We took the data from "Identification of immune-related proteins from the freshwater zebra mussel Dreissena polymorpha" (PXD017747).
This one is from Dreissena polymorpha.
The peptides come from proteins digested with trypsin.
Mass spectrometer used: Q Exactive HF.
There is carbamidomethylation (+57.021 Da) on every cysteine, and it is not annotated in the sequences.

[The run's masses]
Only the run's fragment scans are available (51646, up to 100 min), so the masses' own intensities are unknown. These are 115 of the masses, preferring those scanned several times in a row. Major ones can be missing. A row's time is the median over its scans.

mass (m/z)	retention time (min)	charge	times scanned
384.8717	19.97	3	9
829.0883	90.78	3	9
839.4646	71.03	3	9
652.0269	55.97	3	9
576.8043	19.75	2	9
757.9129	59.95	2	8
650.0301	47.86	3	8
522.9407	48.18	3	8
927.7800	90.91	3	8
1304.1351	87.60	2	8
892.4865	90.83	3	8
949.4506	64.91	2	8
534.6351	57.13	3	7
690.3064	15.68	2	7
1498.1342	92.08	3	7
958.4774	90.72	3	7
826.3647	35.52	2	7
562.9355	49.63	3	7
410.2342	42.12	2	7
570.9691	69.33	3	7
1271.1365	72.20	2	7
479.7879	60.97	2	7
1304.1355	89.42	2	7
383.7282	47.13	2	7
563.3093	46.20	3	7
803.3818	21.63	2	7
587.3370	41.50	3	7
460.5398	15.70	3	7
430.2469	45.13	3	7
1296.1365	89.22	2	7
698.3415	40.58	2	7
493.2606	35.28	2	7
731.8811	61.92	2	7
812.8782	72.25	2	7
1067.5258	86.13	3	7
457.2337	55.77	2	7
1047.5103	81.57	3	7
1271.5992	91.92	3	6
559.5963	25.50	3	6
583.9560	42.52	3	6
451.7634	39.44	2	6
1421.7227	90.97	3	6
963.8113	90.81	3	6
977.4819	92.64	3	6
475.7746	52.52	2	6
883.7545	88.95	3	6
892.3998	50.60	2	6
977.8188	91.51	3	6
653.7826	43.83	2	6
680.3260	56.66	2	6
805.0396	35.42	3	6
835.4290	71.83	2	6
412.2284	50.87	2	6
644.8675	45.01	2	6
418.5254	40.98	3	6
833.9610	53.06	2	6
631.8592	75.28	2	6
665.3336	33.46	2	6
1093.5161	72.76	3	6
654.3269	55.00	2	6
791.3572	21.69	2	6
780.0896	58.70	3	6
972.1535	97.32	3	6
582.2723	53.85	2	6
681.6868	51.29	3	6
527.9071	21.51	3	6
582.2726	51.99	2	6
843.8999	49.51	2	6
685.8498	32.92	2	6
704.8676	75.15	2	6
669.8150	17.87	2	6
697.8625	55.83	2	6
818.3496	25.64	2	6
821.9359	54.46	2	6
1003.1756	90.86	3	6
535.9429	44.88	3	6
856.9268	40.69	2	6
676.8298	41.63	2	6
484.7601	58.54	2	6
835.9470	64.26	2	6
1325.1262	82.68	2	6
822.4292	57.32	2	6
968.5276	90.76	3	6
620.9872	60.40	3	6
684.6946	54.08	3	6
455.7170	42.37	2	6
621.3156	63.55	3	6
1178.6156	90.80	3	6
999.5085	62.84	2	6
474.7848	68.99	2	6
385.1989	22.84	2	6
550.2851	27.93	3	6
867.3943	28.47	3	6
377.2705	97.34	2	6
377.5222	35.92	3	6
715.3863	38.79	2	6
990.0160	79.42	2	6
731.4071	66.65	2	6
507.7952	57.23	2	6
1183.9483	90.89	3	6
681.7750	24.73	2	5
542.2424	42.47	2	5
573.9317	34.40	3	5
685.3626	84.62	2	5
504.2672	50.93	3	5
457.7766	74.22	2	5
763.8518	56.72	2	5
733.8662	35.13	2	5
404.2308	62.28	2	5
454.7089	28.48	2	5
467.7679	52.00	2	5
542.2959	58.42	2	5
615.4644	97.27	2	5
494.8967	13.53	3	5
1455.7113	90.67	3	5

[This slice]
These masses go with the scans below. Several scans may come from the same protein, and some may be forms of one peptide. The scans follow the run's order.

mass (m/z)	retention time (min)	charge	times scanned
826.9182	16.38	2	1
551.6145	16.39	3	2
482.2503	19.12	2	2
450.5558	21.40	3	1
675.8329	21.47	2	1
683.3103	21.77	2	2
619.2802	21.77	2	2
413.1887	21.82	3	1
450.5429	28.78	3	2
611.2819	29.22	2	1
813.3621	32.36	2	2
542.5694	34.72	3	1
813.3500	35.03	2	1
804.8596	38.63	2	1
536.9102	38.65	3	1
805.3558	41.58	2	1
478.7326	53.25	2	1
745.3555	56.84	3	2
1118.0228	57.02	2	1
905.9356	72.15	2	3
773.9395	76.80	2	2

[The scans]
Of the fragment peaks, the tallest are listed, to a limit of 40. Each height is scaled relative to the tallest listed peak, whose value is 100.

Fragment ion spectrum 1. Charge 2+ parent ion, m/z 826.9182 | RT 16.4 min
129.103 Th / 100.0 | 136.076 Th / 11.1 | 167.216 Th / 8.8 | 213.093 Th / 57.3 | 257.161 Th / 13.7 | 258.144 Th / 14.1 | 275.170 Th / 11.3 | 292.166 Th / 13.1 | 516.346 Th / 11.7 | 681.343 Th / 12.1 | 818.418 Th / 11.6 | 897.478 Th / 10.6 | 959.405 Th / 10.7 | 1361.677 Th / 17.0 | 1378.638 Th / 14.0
Assignment: YKAEYTHEDLKQK
Estimated confidence: fairly confident
Peak annotations: 275.17 -> y2+ +QK; 516.35 -> y4+ +LK; 897.48 -> y7+ +HED; 1361.68 -> y11+; 681.34 -> y11++; 292.17 -> b2+ +YK; 1378.64 -> b11+; 129.10 -> y1-H2O+; 257.16 -> y2-H2O+; 258.14 -> y2-NH3+; 818.42 -> precursor-NH3++; 136.08 -> imm Y

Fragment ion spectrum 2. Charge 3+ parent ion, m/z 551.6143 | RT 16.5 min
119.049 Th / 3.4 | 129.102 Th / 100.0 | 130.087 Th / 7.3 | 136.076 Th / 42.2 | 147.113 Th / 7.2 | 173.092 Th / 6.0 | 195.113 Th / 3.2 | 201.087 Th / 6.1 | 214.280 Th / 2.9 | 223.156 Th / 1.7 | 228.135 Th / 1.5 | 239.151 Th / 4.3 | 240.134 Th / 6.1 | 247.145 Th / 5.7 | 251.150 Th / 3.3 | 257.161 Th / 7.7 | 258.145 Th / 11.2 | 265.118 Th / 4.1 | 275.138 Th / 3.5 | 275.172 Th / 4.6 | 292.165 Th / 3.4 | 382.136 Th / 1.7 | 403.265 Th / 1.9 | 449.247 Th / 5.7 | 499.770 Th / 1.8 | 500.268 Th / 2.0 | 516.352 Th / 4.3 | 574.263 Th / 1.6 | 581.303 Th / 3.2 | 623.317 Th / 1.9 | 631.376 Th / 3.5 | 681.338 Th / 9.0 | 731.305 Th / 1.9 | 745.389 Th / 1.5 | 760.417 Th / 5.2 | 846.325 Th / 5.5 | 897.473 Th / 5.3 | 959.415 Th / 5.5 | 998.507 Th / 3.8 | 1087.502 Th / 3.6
Same neutral mass as scan 1, at another charge and at about the same time. The peaks in common include scan 1's b2+, y2+, y4+, y7+ and y11++.
Assignment: YKAEYTHEDLKQK
Estimated confidence: confident
Peak annotations: 147.11 -> y1+ +K; 275.17 -> y2+ +Q; 403.27 -> y3+ +K; 516.35 -> y4+ +L; 631.38 -> y5+ +D; 760.42 -> y6+ +E; 897.47 -> y7+ +H; 449.25 -> y7++; 998.51 -> y8+ +T; 499.77 -> y8++; 581.30 -> y9++ +Y; 681.34 -> y11++ +AE; 745.39 -> y12++ +K; 292.17 -> b2+ +YK; 129.10 -> y1-H2O+; 130.09 -> y1-NH3+; 257.16 -> y2-H2O+; 258.15 -> y2-NH3+; 275.14 -> b2-NH3+; 173.09 -> int AE-CO; 201.09 -> int AE; 265.12 -> int YT; 382.14 -> int HED; 136.08 -> imm Y; 500.27 -> y8++ M+1

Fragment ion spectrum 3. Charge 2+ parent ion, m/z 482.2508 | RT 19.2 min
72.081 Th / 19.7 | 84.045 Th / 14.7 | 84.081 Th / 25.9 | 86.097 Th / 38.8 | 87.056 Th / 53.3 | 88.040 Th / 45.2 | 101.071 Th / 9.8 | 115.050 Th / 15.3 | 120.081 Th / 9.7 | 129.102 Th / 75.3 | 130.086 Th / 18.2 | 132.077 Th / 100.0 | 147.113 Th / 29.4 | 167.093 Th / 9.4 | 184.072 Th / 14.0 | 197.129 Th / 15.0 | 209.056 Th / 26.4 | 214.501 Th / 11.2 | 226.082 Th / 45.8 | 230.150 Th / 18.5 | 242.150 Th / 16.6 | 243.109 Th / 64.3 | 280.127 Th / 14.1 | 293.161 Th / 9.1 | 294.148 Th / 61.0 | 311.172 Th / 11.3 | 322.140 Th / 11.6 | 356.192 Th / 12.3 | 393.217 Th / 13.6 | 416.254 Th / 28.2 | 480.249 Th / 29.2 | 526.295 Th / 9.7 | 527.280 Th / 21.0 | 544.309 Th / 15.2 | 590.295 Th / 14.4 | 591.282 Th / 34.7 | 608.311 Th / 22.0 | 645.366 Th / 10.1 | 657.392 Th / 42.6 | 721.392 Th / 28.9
Assignment: NQLQSVM[Oxidation]K
Estimated confidence: confident
Peak annotations: 147.11 -> y1+ +K; 294.15 -> y2+ +M[Oxidation]; 393.22 -> y3+ +V; 480.25 -> y4+ +S; 608.31 -> y5+ +Q; 721.39 -> y6+ +L; 243.11 -> b2+ +NQ; 356.19 -> b3+ +L; 129.10 -> y1-H2O+; 130.09 -> y1-NH3+; 230.15 -> y2-CH4SO+; 416.25 -> y4-CH4SO+; 544.31 -> y5-CH4SO+; 590.30 -> y5-H2O+; 591.28 -> y5-NH3+; 657.39 -> y6-CH4SO+; 226.08 -> b2-NH3+; 87.06 -> a1+; 242.15 -> int QL; 72.08 -> imm V; 84.05 -> imm Q-NH3; 84.08 -> imm K-NH3; 86.10 -> imm L/I; 101.07 -> imm Q

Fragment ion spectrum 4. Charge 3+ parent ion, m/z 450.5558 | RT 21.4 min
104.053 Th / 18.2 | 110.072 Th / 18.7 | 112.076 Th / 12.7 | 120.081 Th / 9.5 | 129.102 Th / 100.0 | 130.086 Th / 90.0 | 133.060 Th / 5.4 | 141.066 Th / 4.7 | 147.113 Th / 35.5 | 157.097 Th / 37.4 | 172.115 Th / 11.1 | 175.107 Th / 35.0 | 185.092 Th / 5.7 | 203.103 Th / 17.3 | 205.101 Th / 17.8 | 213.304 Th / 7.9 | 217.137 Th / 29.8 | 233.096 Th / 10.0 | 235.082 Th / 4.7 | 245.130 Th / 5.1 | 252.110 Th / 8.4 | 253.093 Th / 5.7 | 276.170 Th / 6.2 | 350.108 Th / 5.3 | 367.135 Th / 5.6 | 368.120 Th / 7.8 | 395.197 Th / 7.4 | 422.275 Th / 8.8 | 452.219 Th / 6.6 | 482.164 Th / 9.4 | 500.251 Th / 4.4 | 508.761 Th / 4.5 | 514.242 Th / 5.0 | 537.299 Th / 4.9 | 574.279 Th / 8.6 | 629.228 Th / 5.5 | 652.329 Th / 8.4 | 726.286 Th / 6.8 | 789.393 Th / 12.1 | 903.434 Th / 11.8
Assignment: TTMINHDDFKK
Estimated confidence: confident
Peak annotations: 147.11 -> y1+ +K; 422.28 -> y3+ +FK; 537.30 -> y4+ +D; 652.33 -> y5+ +D; 789.39 -> y6+ +H; 395.20 -> y6++; 903.43 -> y7+ +N; 452.22 -> y7++; 508.76 -> y8++ +I; 574.28 -> y9++ +M; 203.10 -> b2+ +TT; 129.10 -> y1-H2O+; 130.09 -> y1-NH3+; 500.25 -> y8-NH3++; 185.09 -> b2-H2O+; 175.11 -> a2+; 205.10 -> int TM-CO; 217.14 -> int MI-CO; 233.10 -> int TM; 245.13 -> int MI; 252.11 -> int NH; 253.09 -> int HD; 276.17 -> int FK; 367.14 -> int NHD; 368.12 -> int HDD; 482.16 -> int NHDD; 104.05 -> imm M; 110.07 -> imm H; 120.08 -> imm F

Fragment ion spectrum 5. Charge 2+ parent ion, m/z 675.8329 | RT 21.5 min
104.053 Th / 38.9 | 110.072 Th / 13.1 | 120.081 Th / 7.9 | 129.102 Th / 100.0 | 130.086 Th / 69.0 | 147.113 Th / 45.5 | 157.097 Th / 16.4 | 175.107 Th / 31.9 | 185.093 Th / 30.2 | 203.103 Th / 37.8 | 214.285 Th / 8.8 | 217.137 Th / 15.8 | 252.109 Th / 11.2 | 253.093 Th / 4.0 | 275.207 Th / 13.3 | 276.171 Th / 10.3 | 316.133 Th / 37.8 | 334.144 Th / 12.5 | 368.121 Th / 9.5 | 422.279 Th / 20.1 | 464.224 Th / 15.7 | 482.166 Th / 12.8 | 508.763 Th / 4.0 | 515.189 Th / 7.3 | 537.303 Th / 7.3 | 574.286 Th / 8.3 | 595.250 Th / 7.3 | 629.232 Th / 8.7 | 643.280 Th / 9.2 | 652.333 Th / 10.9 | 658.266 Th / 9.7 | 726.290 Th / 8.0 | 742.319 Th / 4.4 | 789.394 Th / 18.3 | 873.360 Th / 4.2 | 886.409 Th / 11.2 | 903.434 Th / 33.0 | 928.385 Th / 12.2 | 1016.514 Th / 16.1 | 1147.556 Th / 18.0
Assignment: TTMINHDDFKK via the M+1 peak
Estimated confidence: confident
Peak annotations: 147.11 -> y1+ +K; 275.21 -> y2+ +K; 422.28 -> y3+ +F; 537.30 -> y4+ +D; 652.33 -> y5+ +D; 789.39 -> y6+ +H; 903.43 -> y7+ +N; 1016.51 -> y8+ +I; 508.76 -> y8++; 1147.56 -> y9+ +M; 574.29 -> y9++; 203.10 -> b2+ +TT; 334.14 -> b3+ +M; 928.39 -> b8+; 129.10 -> y1-H2O+; 130.09 -> y1-NH3+; 886.41 -> y7-NH3+; 185.09 -> b2-H2O+; 316.13 -> b3-H2O+; 175.11 -> a2+; 252.11 -> int NH; 253.09 -> int HD; 276.17 -> int FK; 368.12 -> int HDD; 482.17 -> int NHDD; 515.19 -> int HDDF; 104.05 -> imm M; 110.07 -> imm H; 120.08 -> imm F

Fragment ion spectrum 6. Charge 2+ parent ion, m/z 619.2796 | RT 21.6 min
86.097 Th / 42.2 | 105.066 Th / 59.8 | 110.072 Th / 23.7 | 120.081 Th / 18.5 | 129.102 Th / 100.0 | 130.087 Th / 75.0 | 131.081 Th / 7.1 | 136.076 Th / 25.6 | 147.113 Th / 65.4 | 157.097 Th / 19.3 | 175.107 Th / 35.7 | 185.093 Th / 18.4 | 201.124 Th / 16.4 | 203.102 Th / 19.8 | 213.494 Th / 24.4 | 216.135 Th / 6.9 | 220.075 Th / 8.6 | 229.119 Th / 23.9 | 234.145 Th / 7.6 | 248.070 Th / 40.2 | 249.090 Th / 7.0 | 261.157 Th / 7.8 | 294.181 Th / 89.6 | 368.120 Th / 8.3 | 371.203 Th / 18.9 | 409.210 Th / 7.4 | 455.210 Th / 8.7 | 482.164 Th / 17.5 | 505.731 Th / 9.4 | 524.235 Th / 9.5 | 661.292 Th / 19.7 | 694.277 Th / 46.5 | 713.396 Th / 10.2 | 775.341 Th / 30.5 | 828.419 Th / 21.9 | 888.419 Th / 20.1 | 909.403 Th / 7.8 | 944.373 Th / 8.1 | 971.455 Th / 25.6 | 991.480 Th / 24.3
Assignment: TTM[Oxidation]INHDDFK
Estimated confidence: confident
Peak annotations: 147.11 -> y1+ +K; 294.18 -> y2+ +F; 409.21 -> y3+ +D; 524.24 -> y4+ +D; 661.29 -> y5+ +H; 775.34 -> y6+ +N; 888.42 -> y7+ +I; 203.10 -> b2+ +TT; 944.37 -> b8+; 129.10 -> y1-H2O+; 130.09 -> y1-NH3+; 971.46 -> y8-CH4SO+; 185.09 -> b2-H2O+; 175.11 -> a2+; 249.09 -> int TM[Oxidation]; 368.12 -> int HDD; 482.16 -> int NHDD; 86.10 -> imm L/I; 110.07 -> imm H; 120.08 -> imm F

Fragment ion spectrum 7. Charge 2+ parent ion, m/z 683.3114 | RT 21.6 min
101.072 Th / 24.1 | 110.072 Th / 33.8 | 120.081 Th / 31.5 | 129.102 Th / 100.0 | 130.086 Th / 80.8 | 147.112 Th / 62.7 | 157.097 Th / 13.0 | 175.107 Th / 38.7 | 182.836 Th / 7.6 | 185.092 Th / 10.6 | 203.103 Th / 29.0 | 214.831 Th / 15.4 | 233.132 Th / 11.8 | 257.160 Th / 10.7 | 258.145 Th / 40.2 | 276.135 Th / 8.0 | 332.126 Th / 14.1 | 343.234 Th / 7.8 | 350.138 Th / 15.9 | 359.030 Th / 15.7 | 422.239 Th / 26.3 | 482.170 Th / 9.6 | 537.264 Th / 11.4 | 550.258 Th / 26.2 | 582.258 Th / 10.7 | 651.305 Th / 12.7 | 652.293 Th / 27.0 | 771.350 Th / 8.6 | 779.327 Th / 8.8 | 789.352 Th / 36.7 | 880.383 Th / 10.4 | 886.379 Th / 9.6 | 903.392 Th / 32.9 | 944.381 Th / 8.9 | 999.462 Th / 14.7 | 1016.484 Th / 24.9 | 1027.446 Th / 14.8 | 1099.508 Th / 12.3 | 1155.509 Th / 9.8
Assignment: TTM[Oxidation]INHDDFQK
Estimated confidence: confident
Peak annotations: 147.11 -> y1+ +K; 422.24 -> y3+ +FQ; 537.26 -> y4+ +D; 652.29 -> y5+ +D; 789.35 -> y6+ +H; 903.39 -> y7+ +N; 1016.48 -> y8+ +I; 582.26 -> y9++ +M[Oxidation]; 203.10 -> b2+ +TT; 350.14 -> b3+ +M[Oxidation]; 944.38 -> b8+; 129.10 -> y1-H2O+; 130.09 -> y1-NH3+; 257.16 -> y2-H2O+; 258.15 -> y2-NH3+; 771.35 -> y6-H2O+; 886.38 -> y7-NH3+; 999.46 -> y8-NH3+; 1099.51 -> y9-CH4SO+; 550.26 -> y9-CH4SO++; 185.09 -> b2-H2O+; 332.13 -> b3-H2O+; 880.38 -> b8-CH4SO+; 1027.45 -> b9-CH4SO+; 1155.51 -> b10-CH4SO+; 175.11 -> a2+; 651.31 -> precursor-CH4SO++; 276.14 -> int FQ; 101.07 -> imm Q; 110.07 -> imm H; 120.08 -> imm F

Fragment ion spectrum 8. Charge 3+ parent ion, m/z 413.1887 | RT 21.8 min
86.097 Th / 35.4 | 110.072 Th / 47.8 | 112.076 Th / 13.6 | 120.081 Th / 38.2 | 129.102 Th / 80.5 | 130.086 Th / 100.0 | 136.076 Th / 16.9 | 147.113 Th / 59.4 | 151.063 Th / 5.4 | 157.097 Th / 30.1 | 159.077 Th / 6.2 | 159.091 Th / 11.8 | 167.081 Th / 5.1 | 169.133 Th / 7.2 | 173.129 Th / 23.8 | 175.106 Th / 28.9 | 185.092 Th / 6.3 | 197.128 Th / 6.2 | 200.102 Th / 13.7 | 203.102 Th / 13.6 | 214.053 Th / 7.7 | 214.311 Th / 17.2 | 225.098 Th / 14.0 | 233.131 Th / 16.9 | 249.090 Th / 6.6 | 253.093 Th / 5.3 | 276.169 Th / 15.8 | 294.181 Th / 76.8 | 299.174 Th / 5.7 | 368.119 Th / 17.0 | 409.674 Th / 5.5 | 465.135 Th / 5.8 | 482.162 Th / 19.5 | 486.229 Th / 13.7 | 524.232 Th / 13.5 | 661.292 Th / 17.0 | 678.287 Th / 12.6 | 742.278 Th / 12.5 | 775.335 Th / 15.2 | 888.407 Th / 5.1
Same neutral mass as scan 6, at another charge and at about the same time. Shared peaks include scan 6's b2+, y1+, y2+, y4+, y5+, y6+ and y7+.
Assignment: TTM[Oxidation]INHDDFK
Estimated confidence: confident
Peak annotations: 147.11 -> y1+ +K; 294.18 -> y2+ +F; 524.23 -> y4+ +DD; 661.29 -> y5+ +H; 775.34 -> y6+ +N; 888.41 -> y7+ +I; 203.10 -> b2+ +TT; 129.10 -> y1-H2O+; 130.09 -> y1-NH3+; 276.17 -> y2-H2O+; 185.09 -> b2-H2O+; 175.11 -> a2+; 225.10 -> int HD-CO; 249.09 -> int TM[Oxidation]; 253.09 -> int HD; 368.12 -> int HDD; 482.16 -> int NHDD; 86.10 -> imm L/I; 110.07 -> imm H; 120.08 -> imm F

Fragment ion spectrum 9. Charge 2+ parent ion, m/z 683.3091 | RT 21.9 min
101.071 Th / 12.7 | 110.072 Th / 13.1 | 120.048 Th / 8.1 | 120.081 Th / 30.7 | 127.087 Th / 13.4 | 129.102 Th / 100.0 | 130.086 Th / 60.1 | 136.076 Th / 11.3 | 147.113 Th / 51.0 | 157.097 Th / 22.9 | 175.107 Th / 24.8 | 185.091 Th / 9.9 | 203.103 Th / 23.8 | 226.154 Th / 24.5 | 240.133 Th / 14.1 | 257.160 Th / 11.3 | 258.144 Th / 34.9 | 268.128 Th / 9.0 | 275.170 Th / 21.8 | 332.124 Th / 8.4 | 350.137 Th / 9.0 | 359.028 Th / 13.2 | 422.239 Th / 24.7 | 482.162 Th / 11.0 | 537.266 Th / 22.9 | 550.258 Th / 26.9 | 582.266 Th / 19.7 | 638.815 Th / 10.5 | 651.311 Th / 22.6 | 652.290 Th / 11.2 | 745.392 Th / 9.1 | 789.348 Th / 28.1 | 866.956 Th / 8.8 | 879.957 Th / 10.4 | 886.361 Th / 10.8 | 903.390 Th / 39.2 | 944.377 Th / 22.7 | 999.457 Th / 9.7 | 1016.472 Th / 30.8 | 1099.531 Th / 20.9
The same precursor as scan 7 and at about the same time. Shared peaks include that scan's y1+, y3+, y4+, y5+, y6+, y7+, y8+ and y9++.
Assignment: TTM[Oxidation]INHDDFQK
Estimated confidence: confident
Peak annotations: 147.11 -> y1+ +K; 275.17 -> y2+ +Q; 422.24 -> y3+ +F; 537.27 -> y4+ +D; 652.29 -> y5+ +D; 789.35 -> y6+ +H; 903.39 -> y7+ +N; 1016.47 -> y8+ +I; 582.27 -> y9++ +M[Oxidation]; 203.10 -> b2+ +TT; 350.14 -> b3+ +M[Oxidation]; 944.38 -> b8+; 129.10 -> y1-H2O+; 130.09 -> y1-NH3+; 257.16 -> y2-H2O+; 258.14 -> y2-NH3+; 886.36 -> y7-NH3+; 999.46 -> y8-NH3+; 550.26 -> y9-CH4SO++; 185.09 -> b2-H2O+; 332.12 -> b3-H2O+; 175.11 -> a2+; 651.31 -> precursor-CH4SO++; 482.16 -> int NHDD; 101.07 -> imm Q; 110.07 -> imm H; 120.08 -> imm F

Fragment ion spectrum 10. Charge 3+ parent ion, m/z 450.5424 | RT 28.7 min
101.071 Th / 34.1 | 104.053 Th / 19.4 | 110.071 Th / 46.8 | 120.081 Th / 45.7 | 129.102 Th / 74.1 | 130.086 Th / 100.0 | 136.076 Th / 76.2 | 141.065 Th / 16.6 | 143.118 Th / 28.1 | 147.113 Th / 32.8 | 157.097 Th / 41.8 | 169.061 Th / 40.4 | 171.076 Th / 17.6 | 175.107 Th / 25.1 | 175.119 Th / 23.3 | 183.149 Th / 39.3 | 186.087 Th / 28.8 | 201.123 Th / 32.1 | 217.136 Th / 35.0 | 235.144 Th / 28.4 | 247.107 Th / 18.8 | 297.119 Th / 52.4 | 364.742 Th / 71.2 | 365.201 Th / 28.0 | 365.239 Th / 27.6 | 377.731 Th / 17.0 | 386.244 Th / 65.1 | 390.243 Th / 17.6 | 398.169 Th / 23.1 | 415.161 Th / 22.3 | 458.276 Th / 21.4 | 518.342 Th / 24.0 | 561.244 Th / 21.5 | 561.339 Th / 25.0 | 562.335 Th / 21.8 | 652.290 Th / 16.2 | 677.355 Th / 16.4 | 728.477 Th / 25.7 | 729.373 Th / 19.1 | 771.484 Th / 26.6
Assignment: TTMINHDDFQK
Estimated confidence: tentative
Peak annotations: 147.11 -> y1+ +K; 652.29 -> y5+; 129.10 -> y1-H2O+; 130.09 -> y1-NH3+; 398.17 -> b7-H2O++; 175.11 -> a2+; 101.07 -> imm Q; 104.05 -> imm M; 110.07 -> imm H; 120.08 -> imm F

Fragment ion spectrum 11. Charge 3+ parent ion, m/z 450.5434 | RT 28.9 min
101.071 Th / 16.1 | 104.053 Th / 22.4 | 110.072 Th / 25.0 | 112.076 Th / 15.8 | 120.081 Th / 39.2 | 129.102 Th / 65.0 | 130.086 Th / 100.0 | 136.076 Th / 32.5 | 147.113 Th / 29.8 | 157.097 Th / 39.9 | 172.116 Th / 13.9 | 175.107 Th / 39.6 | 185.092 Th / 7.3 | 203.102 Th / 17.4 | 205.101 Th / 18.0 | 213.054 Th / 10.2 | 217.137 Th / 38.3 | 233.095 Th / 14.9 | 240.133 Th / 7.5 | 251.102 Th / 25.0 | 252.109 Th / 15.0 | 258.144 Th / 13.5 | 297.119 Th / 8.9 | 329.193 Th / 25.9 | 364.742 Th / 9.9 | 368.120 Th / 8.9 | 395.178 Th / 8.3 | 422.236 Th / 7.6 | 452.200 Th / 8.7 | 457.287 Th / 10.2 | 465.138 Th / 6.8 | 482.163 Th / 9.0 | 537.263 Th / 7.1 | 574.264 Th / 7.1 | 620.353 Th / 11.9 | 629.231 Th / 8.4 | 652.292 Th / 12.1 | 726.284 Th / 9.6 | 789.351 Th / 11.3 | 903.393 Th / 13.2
Compared with scan 9, this peptide measures about 16.00 Da lighter. The peaks in common include scan 9's b2+, y1+, y3+, y4+, y5+, y6+ and y7+. Shifted by that mass, divided by the ion's charge: scan 9's y9++ to 574.26.
Assignment: TTMINHDDFQK
Estimated confidence: confident
Peak annotations: 147.11 -> y1+ +K; 422.24 -> y3+ +FQ; 537.26 -> y4+ +D; 652.29 -> y5+ +D; 789.35 -> y6+ +H; 395.18 -> y6++; 903.39 -> y7+ +N; 452.20 -> y7++; 574.26 -> y9++ +MI; 203.10 -> b2+ +TT; 129.10 -> y1-H2O+; 130.09 -> y1-NH3+; 258.14 -> y2-NH3+; 185.09 -> b2-H2O+; 175.11 -> a2+; 205.10 -> int TM-CO; 233.10 -> int TM; 252.11 -> int NH; 368.12 -> int HDD; 482.16 -> int NHDD; 101.07 -> imm Q; 104.05 -> imm M; 110.07 -> imm H; 120.08 -> imm F

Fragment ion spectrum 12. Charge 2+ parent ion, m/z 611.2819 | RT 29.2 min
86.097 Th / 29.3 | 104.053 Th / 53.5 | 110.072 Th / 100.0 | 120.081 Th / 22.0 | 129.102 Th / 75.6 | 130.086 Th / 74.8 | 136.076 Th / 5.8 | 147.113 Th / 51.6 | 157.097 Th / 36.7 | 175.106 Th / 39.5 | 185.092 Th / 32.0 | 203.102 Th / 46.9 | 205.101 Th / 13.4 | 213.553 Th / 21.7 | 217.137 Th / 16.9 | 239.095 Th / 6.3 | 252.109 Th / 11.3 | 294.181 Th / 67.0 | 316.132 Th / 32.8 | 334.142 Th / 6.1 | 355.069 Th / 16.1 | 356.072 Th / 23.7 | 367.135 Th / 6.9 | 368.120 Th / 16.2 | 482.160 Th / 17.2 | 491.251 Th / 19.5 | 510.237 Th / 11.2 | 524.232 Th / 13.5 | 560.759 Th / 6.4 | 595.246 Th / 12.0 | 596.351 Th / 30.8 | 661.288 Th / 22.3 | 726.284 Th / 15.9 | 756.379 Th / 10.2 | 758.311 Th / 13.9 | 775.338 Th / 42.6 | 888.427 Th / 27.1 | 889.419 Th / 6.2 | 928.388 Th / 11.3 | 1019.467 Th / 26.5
Relative to scan 8, the neutral mass is about 16.00 Da lighter. Recurring here: scan 8's b2+, y1+, y2+, y4+, y5+, y6+ and y7+.
Assignment: TTMINHDDFK
Estimated confidence: confident
Peak annotations: 147.11 -> y1+ +K; 294.18 -> y2+ +F; 524.23 -> y4+ +DD; 661.29 -> y5+ +H; 775.34 -> y6+ +N; 888.43 -> y7+ +I; 1019.47 -> y8+ +M; 510.24 -> y8++; 560.76 -> y9++ +T; 203.10 -> b2+ +TT; 334.14 -> b3+ +M; 928.39 -> b8+; 129.10 -> y1-H2O+; 130.09 -> y1-NH3+; 758.31 -> y6-NH3+; 185.09 -> b2-H2O+; 316.13 -> b3-H2O+; 175.11 -> a2+; 252.11 -> int NH; 367.14 -> int NHD; 368.12 -> int HDD; 482.16 -> int NHDD; 86.10 -> imm L/I; 104.05 -> imm M; 110.07 -> imm H; 120.08 -> imm F

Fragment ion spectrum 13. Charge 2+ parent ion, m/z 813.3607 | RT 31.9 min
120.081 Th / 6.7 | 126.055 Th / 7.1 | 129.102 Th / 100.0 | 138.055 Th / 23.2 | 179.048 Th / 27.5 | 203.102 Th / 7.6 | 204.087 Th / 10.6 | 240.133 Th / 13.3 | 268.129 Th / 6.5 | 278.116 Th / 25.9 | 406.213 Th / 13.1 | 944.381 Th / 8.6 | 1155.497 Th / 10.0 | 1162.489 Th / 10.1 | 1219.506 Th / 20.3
Assignment: TTM[Oxidation]INHDDFQKVC via the M+1 peak
Estimated confidence: confident
Peak annotations: 179.05 -> y1+ +C; 278.12 -> y2+ +V; 406.21 -> y3+ +K; 1162.49 -> y9+; 203.10 -> b2+ +TT; 944.38 -> b8+; 1219.51 -> b10+ +FQ; 120.08 -> imm F

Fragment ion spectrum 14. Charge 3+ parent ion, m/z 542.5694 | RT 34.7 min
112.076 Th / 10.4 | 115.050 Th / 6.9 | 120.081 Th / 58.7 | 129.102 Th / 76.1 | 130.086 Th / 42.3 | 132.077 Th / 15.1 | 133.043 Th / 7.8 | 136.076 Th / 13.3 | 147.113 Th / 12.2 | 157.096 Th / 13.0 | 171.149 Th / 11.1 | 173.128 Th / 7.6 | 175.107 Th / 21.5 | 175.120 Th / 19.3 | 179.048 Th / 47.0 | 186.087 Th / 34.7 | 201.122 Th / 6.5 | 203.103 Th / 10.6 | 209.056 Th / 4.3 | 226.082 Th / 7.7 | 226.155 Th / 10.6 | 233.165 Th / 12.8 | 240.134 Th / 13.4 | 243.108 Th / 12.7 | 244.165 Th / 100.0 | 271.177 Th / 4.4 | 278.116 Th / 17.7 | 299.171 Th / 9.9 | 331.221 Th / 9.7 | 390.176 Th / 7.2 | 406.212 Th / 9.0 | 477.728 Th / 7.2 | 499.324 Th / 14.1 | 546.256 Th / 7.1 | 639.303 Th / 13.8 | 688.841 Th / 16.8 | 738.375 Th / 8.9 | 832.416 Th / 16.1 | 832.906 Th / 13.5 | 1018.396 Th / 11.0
Assignment: TTM[Oxidation]IN[Deamidated]HDDFQKVC
Estimated confidence: doubtful
Lower-ranked matches: TTM[Oxidation]INHDDFQ[Deamidated]KVC [doubtful]
Peak annotations, assuming the first: 179.05 -> y1+ +C; 278.12 -> y2+ +V; 406.21 -> y3+ +K; 203.10 -> b2+ +TT; 390.18 -> y6-NH3++; 175.11 -> a2+; 120.08 -> imm F; 133.04 -> imm C(cam)

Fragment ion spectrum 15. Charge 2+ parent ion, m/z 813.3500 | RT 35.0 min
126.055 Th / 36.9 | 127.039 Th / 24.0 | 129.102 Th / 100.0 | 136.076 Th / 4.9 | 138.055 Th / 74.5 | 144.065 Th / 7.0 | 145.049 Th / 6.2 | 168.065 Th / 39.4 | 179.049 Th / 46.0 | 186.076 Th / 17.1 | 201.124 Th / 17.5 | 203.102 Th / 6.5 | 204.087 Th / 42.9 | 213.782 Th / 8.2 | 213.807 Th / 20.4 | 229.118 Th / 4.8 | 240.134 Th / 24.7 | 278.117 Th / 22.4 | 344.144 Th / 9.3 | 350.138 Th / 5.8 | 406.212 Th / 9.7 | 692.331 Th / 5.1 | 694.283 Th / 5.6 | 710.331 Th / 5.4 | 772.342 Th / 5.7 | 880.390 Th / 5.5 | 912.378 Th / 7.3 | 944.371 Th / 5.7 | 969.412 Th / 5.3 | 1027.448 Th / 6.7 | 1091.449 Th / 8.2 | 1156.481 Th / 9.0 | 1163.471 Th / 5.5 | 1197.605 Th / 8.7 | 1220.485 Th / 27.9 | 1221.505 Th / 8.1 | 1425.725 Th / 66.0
Relative to scan 7, this peptide measures about 260.08 Da heavier. The peaks in common include scan 7's b2+, b3+ and b8+. Shifted by that mass: that scan's y5+ to 912.38 (y7+ here), y7+ to 1163.47 (y9+ here).
Assignment: TTM[Oxidation]INHDDFQ[Deamidated]KVC
Estimated confidence: confident
Peak annotations: 179.05 -> y1+ +C; 278.12 -> y2+ +V; 406.21 -> y3+ +K; 912.38 -> y7+; 1163.47 -> y9+ +NH; 203.10 -> b2+ +TT; 350.14 -> b3+ +M[Oxidation]; 944.37 -> b8+; 1091.45 -> b9+ +F; 1220.49 -> b10+ +Q[Deamidated]; 1027.45 -> b9-CH4SO+

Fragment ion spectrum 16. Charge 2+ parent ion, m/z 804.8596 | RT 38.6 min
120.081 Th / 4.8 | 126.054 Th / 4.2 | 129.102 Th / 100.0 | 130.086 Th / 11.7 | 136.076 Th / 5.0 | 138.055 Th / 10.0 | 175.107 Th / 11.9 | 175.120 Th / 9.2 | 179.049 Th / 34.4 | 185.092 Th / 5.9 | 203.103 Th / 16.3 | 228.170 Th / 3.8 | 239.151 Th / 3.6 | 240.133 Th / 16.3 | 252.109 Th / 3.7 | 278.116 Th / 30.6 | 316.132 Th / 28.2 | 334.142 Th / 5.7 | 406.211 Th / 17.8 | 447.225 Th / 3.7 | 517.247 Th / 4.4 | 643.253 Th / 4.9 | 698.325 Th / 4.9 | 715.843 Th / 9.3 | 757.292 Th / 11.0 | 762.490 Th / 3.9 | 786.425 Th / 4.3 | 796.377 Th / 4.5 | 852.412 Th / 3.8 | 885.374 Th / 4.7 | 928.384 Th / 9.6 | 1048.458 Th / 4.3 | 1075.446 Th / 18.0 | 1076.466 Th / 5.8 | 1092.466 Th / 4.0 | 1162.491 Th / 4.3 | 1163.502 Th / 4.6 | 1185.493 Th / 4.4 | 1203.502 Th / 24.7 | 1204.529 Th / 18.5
Relative to scan 11, the neutral mass is about 259.10 Da heavier. Shared peaks include that scan's b2+. Moved by the same mass: that scan's y1+ to 406.21 (y3+ here), y4+ to 796.38 (y6+ here), y6+ to 1048.46 (y8+ here), y7+ to 1162.49 (y9+ here).
Assignment: TTMINHDDFQKVC
Estimated confidence: confident
Peak annotations: 179.05 -> y1+ +C; 278.12 -> y2+ +V; 406.21 -> y3+ +K; 796.38 -> y6+ +DFQ; 1048.46 -> y8+ +HD; 1162.49 -> y9+ +N; 203.10 -> b2+ +TT; 334.14 -> b3+ +M; 447.23 -> b4+ +I; 698.33 -> b6+ +NH; 928.38 -> b8+ +DD; 1075.45 -> b9+ +F; 1203.50 -> b10+ +Q; 715.84 -> b12++ +KV; 517.25 -> y4-NH3+; 185.09 -> b2-H2O+; 316.13 -> b3-H2O+; 1185.49 -> b10-H2O+; 175.11 -> a2+; 228.17 -> int KV; 252.11 -> int NH; 120.08 -> imm F; 1163.50 -> y9+ M+1

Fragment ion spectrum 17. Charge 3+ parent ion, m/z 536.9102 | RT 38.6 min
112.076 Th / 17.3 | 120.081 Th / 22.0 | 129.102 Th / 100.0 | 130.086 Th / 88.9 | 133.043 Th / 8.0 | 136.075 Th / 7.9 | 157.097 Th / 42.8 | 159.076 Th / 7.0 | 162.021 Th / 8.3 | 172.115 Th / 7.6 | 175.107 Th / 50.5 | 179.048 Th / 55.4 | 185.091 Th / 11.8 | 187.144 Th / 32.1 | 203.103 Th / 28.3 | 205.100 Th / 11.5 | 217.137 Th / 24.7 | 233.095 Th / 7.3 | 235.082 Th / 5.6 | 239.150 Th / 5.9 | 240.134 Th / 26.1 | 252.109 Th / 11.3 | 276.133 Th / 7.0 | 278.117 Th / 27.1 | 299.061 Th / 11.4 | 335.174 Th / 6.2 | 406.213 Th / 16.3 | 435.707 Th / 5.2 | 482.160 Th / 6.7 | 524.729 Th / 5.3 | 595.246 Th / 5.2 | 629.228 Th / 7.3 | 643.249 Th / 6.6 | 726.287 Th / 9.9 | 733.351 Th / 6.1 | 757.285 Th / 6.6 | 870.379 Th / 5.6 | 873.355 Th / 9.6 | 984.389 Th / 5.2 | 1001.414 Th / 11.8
Same neutral mass as scan 16, in a different charge state and at about the same time. The peaks in common include scan 16's b2+, y1+, y2+ and y3+.
Assignment: TTMINHDDFQKVC
Estimated confidence: fairly confident
Peak annotations: 179.05 -> y1+ +C; 278.12 -> y2+ +V; 406.21 -> y3+ +K; 524.73 -> y8++; 203.10 -> b2+ +TT; 185.09 -> b2-H2O+; 175.11 -> a2+; 482.16 -> int NHDD; 120.08 -> imm F; 133.04 -> imm C(cam)

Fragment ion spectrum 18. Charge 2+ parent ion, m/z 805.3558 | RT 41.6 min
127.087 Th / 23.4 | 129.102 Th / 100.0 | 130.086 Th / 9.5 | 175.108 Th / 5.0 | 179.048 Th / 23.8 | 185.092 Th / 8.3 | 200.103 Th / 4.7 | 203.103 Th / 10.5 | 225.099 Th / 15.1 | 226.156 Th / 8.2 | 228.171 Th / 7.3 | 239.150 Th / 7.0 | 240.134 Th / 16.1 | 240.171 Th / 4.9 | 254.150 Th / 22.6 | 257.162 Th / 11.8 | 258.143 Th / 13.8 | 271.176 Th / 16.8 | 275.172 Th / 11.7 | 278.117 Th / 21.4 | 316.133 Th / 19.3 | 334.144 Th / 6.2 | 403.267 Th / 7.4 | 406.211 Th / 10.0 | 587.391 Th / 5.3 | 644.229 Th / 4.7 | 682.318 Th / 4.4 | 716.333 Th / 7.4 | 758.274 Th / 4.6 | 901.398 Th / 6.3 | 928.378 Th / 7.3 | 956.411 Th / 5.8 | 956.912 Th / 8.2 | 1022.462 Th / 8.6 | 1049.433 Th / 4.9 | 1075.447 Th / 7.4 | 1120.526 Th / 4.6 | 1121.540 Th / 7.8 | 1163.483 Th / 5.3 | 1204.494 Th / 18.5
Compared with scan 17, this peptide measures about 0.99 Da heavier. Recurring here: scan 17's b2+, y1+, y2+ and y3+.
Assignment: TTMINHDDFQ[Deamidated]KVC
Estimated confidence: confident
Peak annotations: 179.05 -> y1+ +C; 278.12 -> y2+ +V; 406.21 -> y3+ +K; 682.32 -> y5+ +FQ[Deamidated]; 1049.43 -> y8+ +HDD; 1163.48 -> y9+ +N; 203.10 -> b2+ +TT; 334.14 -> b3+ +M; 928.38 -> b8+; 1075.45 -> b9+ +F; 1204.49 -> b10+ +Q[Deamidated]; 716.33 -> b12++ +KV; 185.09 -> b2-H2O+; 316.13 -> b3-H2O+; 175.11 -> a2+

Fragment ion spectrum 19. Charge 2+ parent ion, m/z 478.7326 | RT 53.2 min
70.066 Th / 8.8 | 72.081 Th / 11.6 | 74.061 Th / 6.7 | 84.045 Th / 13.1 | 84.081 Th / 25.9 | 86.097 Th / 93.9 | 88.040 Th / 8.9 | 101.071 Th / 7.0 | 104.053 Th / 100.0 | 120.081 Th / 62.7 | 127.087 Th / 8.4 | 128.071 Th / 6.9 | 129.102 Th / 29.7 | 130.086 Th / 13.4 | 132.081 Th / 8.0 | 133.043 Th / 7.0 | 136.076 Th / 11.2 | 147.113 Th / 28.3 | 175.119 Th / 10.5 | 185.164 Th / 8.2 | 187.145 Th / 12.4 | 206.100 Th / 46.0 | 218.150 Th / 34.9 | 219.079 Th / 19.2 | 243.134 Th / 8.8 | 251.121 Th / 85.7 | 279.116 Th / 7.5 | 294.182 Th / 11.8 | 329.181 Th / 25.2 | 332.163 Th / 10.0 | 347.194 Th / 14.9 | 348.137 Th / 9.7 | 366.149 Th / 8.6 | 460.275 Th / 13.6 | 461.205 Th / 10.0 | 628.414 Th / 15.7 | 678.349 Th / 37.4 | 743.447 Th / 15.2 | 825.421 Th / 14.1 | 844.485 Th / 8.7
Assignment: MFSMIEAK
Estimated confidence: confident
Peak annotations: 147.11 -> y1+ +K; 218.15 -> y2+ +A; 347.19 -> y3+ +E; 460.28 -> y4+ +I; 678.35 -> y6+ +SM; 825.42 -> y7+ +F; 279.12 -> b2+ +MF; 366.15 -> b3+ +S; 129.10 -> y1-H2O+; 130.09 -> y1-NH3+; 329.18 -> y3-H2O+; 348.14 -> b3-H2O+; 251.12 -> a2+; 219.08 -> int SM; 243.13 -> int IE; 332.16 -> int SMI; 461.21 -> int SMIE; 84.05 -> imm E-H2O; 84.08 -> imm K-NH3; 86.10 -> imm L/I; 104.05 -> imm M; 120.08 -> imm F

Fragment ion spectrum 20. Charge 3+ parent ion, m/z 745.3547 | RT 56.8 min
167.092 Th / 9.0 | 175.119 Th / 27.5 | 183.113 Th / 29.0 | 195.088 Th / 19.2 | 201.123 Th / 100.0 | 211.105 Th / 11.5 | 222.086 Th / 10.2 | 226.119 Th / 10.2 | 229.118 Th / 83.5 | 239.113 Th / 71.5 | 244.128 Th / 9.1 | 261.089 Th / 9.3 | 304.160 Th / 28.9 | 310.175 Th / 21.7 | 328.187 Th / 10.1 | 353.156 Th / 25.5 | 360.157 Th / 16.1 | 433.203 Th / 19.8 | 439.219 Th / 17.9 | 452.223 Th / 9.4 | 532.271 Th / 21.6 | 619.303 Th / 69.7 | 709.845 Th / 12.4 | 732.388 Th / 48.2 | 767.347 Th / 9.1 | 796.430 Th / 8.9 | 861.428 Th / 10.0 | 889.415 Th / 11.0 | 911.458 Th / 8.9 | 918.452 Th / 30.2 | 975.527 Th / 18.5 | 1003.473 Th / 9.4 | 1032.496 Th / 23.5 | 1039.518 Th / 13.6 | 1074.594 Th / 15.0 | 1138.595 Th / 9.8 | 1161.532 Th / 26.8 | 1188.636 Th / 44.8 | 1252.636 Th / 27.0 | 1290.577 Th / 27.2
Assignment: EVVEMLDKEENGELSVEER
Estimated confidence: confident
Peak annotations: 175.12 -> y1+ +R; 304.16 -> y2+ +E; 433.20 -> y3+ +E; 532.27 -> y4+ +V; 619.30 -> y5+ +S; 732.39 -> y6+ +L; 861.43 -> y7+ +E; 918.45 -> y8+ +G; 1032.50 -> y9+ +N; 1161.53 -> y10+ +E; 1290.58 -> y11+ +E; 709.85 -> y12++ +K; 767.35 -> y13++ +D; 889.42 -> y15++ +ML; 1003.47 -> y17++ +VE; 229.12 -> b2+ +EV; 328.19 -> b3+ +V; 211.11 -> b2-H2O+; 310.18 -> b3-H2O+; 439.22 -> b4-H2O+; 201.12 -> a2+; 244.13 -> int DK; 261.09 -> int EM; 360.16 -> int VEM

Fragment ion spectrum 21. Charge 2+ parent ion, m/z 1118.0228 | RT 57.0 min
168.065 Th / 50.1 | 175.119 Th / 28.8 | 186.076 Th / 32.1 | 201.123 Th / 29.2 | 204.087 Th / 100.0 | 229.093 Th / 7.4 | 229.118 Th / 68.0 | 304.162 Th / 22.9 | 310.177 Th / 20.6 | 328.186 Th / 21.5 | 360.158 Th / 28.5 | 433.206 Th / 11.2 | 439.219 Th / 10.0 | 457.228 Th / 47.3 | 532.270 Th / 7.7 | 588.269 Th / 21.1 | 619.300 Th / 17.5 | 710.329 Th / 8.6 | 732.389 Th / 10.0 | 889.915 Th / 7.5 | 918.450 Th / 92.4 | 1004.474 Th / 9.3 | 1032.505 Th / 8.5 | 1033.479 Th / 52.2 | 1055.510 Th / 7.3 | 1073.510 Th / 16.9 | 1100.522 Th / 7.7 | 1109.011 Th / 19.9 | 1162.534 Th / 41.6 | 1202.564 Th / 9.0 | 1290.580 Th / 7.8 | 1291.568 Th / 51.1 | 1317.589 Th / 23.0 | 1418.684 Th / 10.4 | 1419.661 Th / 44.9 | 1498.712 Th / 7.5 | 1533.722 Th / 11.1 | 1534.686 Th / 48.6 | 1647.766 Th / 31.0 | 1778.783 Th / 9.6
Relative to scan 20, the neutral mass is about 0.99 Da heavier. Shared peaks include scan 20's b3+, y1+, y2+, y3+, y4+, y5+, y6+ and y8+. Shifted by that mass, divided by the ion's charge: that scan's y9+ to 1033.48, y10+ to 1162.53, y11+ to 1291.57, y12++ to 710.33, y15++ to 889.92.
Assignment: EVVEMLDKEEN[Deamidated]GELSVEER
Estimated confidence: confident
Peak annotations: 175.12 -> y1+ +R; 304.16 -> y2+ +E; 433.21 -> y3+ +E; 532.27 -> y4+ +V; 619.30 -> y5+ +S; 732.39 -> y6+ +L; 918.45 -> y8+ +GE; 1033.48 -> y9+ +N[Deamidated]; 1162.53 -> y10+ +E; 1291.57 -> y11+ +E; 1419.66 -> y12+ +K; 710.33 -> y12++; 1534.69 -> y13+ +D; 1647.77 -> y14+ +L; 1778.78 -> y15+ +M; 889.92 -> y15++; 229.12 -> b2+ +EV; 328.19 -> b3+ +V; 457.23 -> b4+ +E; 588.27 -> b5+ +M; 1073.51 -> b9+; 1202.56 -> b10+ +E; 1317.59 -> b11+ +N[Deamidated]; 310.18 -> b3-H2O+; 439.22 -> b4-H2O+; 1055.51 -> b9-H2O+; 201.12 -> a2+; 1109.01 -> precursor-H2O++; 360.16 -> int VEM

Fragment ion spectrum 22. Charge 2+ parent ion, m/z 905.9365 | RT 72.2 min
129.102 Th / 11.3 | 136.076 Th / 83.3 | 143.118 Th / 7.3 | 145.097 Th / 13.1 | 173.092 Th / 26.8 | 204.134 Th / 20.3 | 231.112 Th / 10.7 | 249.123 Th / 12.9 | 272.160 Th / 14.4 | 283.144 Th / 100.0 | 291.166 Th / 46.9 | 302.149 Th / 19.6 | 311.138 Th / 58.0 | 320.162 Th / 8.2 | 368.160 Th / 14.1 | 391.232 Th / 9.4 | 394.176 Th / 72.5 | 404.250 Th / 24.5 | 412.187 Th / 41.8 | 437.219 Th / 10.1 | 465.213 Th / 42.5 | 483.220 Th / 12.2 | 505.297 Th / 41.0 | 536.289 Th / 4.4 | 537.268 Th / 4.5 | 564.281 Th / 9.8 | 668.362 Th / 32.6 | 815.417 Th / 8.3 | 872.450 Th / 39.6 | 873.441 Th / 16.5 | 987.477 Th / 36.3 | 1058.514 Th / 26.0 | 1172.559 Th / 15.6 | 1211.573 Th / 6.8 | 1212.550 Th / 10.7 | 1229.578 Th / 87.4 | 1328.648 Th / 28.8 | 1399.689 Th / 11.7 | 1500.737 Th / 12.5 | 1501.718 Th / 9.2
Assignment: YFTAVGNADGFYTLSGK
Estimated confidence: confident
Peak annotations: 204.13 -> y2+ +GK; 291.17 -> y3+ +S; 404.25 -> y4+ +L; 505.30 -> y5+ +T; 668.36 -> y6+ +Y; 872.45 -> y8+ +GF; 987.48 -> y9+ +D; 1058.51 -> y10+ +A; 1172.56 -> y11+ +N; 1229.58 -> y12+ +G; 1328.65 -> y13+ +V; 1399.69 -> y14+ +A; 1500.74 -> y15+ +T; 311.14 -> b2+ +YF; 412.19 -> b3+ +T; 483.22 -> b4+ +A; 129.10 -> y1-H2O+; 1211.57 -> y12-H2O+; 1212.55 -> y12-NH3+; 394.18 -> b3-H2O+; 465.21 -> b4-H2O+; 564.28 -> b5-H2O+; 283.14 -> a2+; 145.10 -> int TA-CO; 173.09 -> int TA; 231.11 -> int FT-H2O; 249.12 -> int FT; 272.16 -> int TAV; 302.15 -> int FTA-H2O; 320.16 -> int FTA; 368.16 -> int GFY; 136.08 -> imm Y

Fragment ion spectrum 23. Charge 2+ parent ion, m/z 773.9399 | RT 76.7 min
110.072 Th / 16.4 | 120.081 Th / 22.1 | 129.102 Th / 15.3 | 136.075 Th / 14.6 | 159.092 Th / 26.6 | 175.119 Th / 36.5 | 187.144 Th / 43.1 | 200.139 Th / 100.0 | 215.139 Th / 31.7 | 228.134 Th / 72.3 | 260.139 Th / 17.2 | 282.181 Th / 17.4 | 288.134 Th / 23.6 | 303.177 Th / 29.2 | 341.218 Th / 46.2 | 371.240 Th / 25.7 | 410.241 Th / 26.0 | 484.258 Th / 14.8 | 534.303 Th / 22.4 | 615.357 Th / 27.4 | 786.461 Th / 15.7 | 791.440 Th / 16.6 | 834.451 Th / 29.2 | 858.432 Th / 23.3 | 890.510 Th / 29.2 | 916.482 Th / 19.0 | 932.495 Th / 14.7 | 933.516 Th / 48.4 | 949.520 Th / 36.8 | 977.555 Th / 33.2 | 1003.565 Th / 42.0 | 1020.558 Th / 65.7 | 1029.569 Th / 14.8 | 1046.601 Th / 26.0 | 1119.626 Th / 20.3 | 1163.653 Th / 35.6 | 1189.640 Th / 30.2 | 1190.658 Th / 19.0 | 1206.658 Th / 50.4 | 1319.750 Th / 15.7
Assignment: NLLSVAYK[Carbamyl]NVVGAR
Estimated confidence: fairly confident
Peak annotations: 175.12 -> y1+ +R; 303.18 -> y3+ +GA; 615.36 -> y6+ +NVV; 786.46 -> y7+ +K[Carbamyl]; 949.52 -> y8+ +Y; 1020.56 -> y9+ +A; 1119.63 -> y10+ +V; 1206.66 -> y11+ +S; 1319.75 -> y12+ +L; 228.13 -> b2+ +NL; 341.22 -> b3+ +L; 932.50 -> y8-NH3+; 1189.64 -> y11-NH3+; 410.24 -> b4-H2O+; 200.14 -> a2+; 136.08 -> imm Y

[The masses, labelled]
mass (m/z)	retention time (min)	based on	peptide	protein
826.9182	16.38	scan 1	YKAEYTHEDLKQK	14-3-3 domain-containing protein (A0A9D4IB75)
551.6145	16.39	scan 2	YKAEYTHEDLKQK	14-3-3 domain-containing protein (A0A9D4IB75)
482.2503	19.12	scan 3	NQLQSVM[Oxidation]K	Uncharacterized protein (A0A9D4GP61)
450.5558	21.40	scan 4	TTMINHDDFKK	Uncharacterized protein (A0A9D4GP61)
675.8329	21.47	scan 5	TTMINHDDFKK via the M+1 peak	Uncharacterized protein (A0A9D4GP61)
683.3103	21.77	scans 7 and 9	TTM[Oxidation]INHDDFQK	Uncharacterized protein (A0A9D4GP61)
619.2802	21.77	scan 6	TTM[Oxidation]INHDDFK	Uncharacterized protein (A0A9D4GP61)
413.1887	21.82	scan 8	TTM[Oxidation]INHDDFK	Uncharacterized protein (A0A9D4GP61)
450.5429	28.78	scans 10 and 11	TTMINHDDFQK	Uncharacterized protein (A0A9D4GP61)
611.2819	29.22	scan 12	TTMINHDDFK	Uncharacterized protein (A0A9D4GP61)
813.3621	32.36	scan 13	TTM[Oxidation]INHDDFQKVC via the M+1 peak	a variant or close relative of Uncharacterized protein (A0A9D4GP61)
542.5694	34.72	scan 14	TTM[Oxidation]IN[Deamidated]HDDFQKVC (only a guess)	a variant or close relative of Uncharacterized protein (A0A9D4GP61), if the peptide is right
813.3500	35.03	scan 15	TTM[Oxidation]INHDDFQ[Deamidated]KVC	a variant or close relative of Uncharacterized protein (A0A9D4GP61)
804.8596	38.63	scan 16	TTMINHDDFQKVC	a variant or close relative of Uncharacterized protein (A0A9D4GP61)
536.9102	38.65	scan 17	TTMINHDDFQKVC	a variant or close relative of Uncharacterized protein (A0A9D4GP61)
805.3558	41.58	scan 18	TTMINHDDFQ[Deamidated]KVC	a variant or close relative of Uncharacterized protein (A0A9D4GP61)
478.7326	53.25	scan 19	MFSMIEAK	14-3-3 domain-containing protein (A0A9D4IB75)
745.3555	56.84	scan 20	EVVEMLDKEENGELSVEER	14-3-3 domain-containing protein (A0A9D4IB75)
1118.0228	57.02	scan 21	EVVEMLDKEEN[Deamidated]GELSVEER	14-3-3 domain-containing protein (A0A9D4IB75)
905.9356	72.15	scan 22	YFTAVGNADGFYTLSGK	Uncharacterized protein (A0A9D4GP61)
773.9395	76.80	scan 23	NLLSVAYK[Carbamyl]NVVGAR	14-3-3 domain-containing protein (A0A9D4IB75)

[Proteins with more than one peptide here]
- Scans 1, 2, 19, 20, 21 and 23: 4 peptides of 14-3-3 domain-containing protein (DPMN_189858, A0A9D4IB75). These scans cover residues 29-61, 67-74 and 135-147 of its 248 residues.
- Scans 3, 4, 5, 6, 7, 8, 9, 11, 12, 13, 15, 16, 17, 18 and 22: 6 peptides of Uncharacterized protein (DPMN_122179, A0A9D4GP61) or of its close relatives. Scans 10 and 14 may belong here too.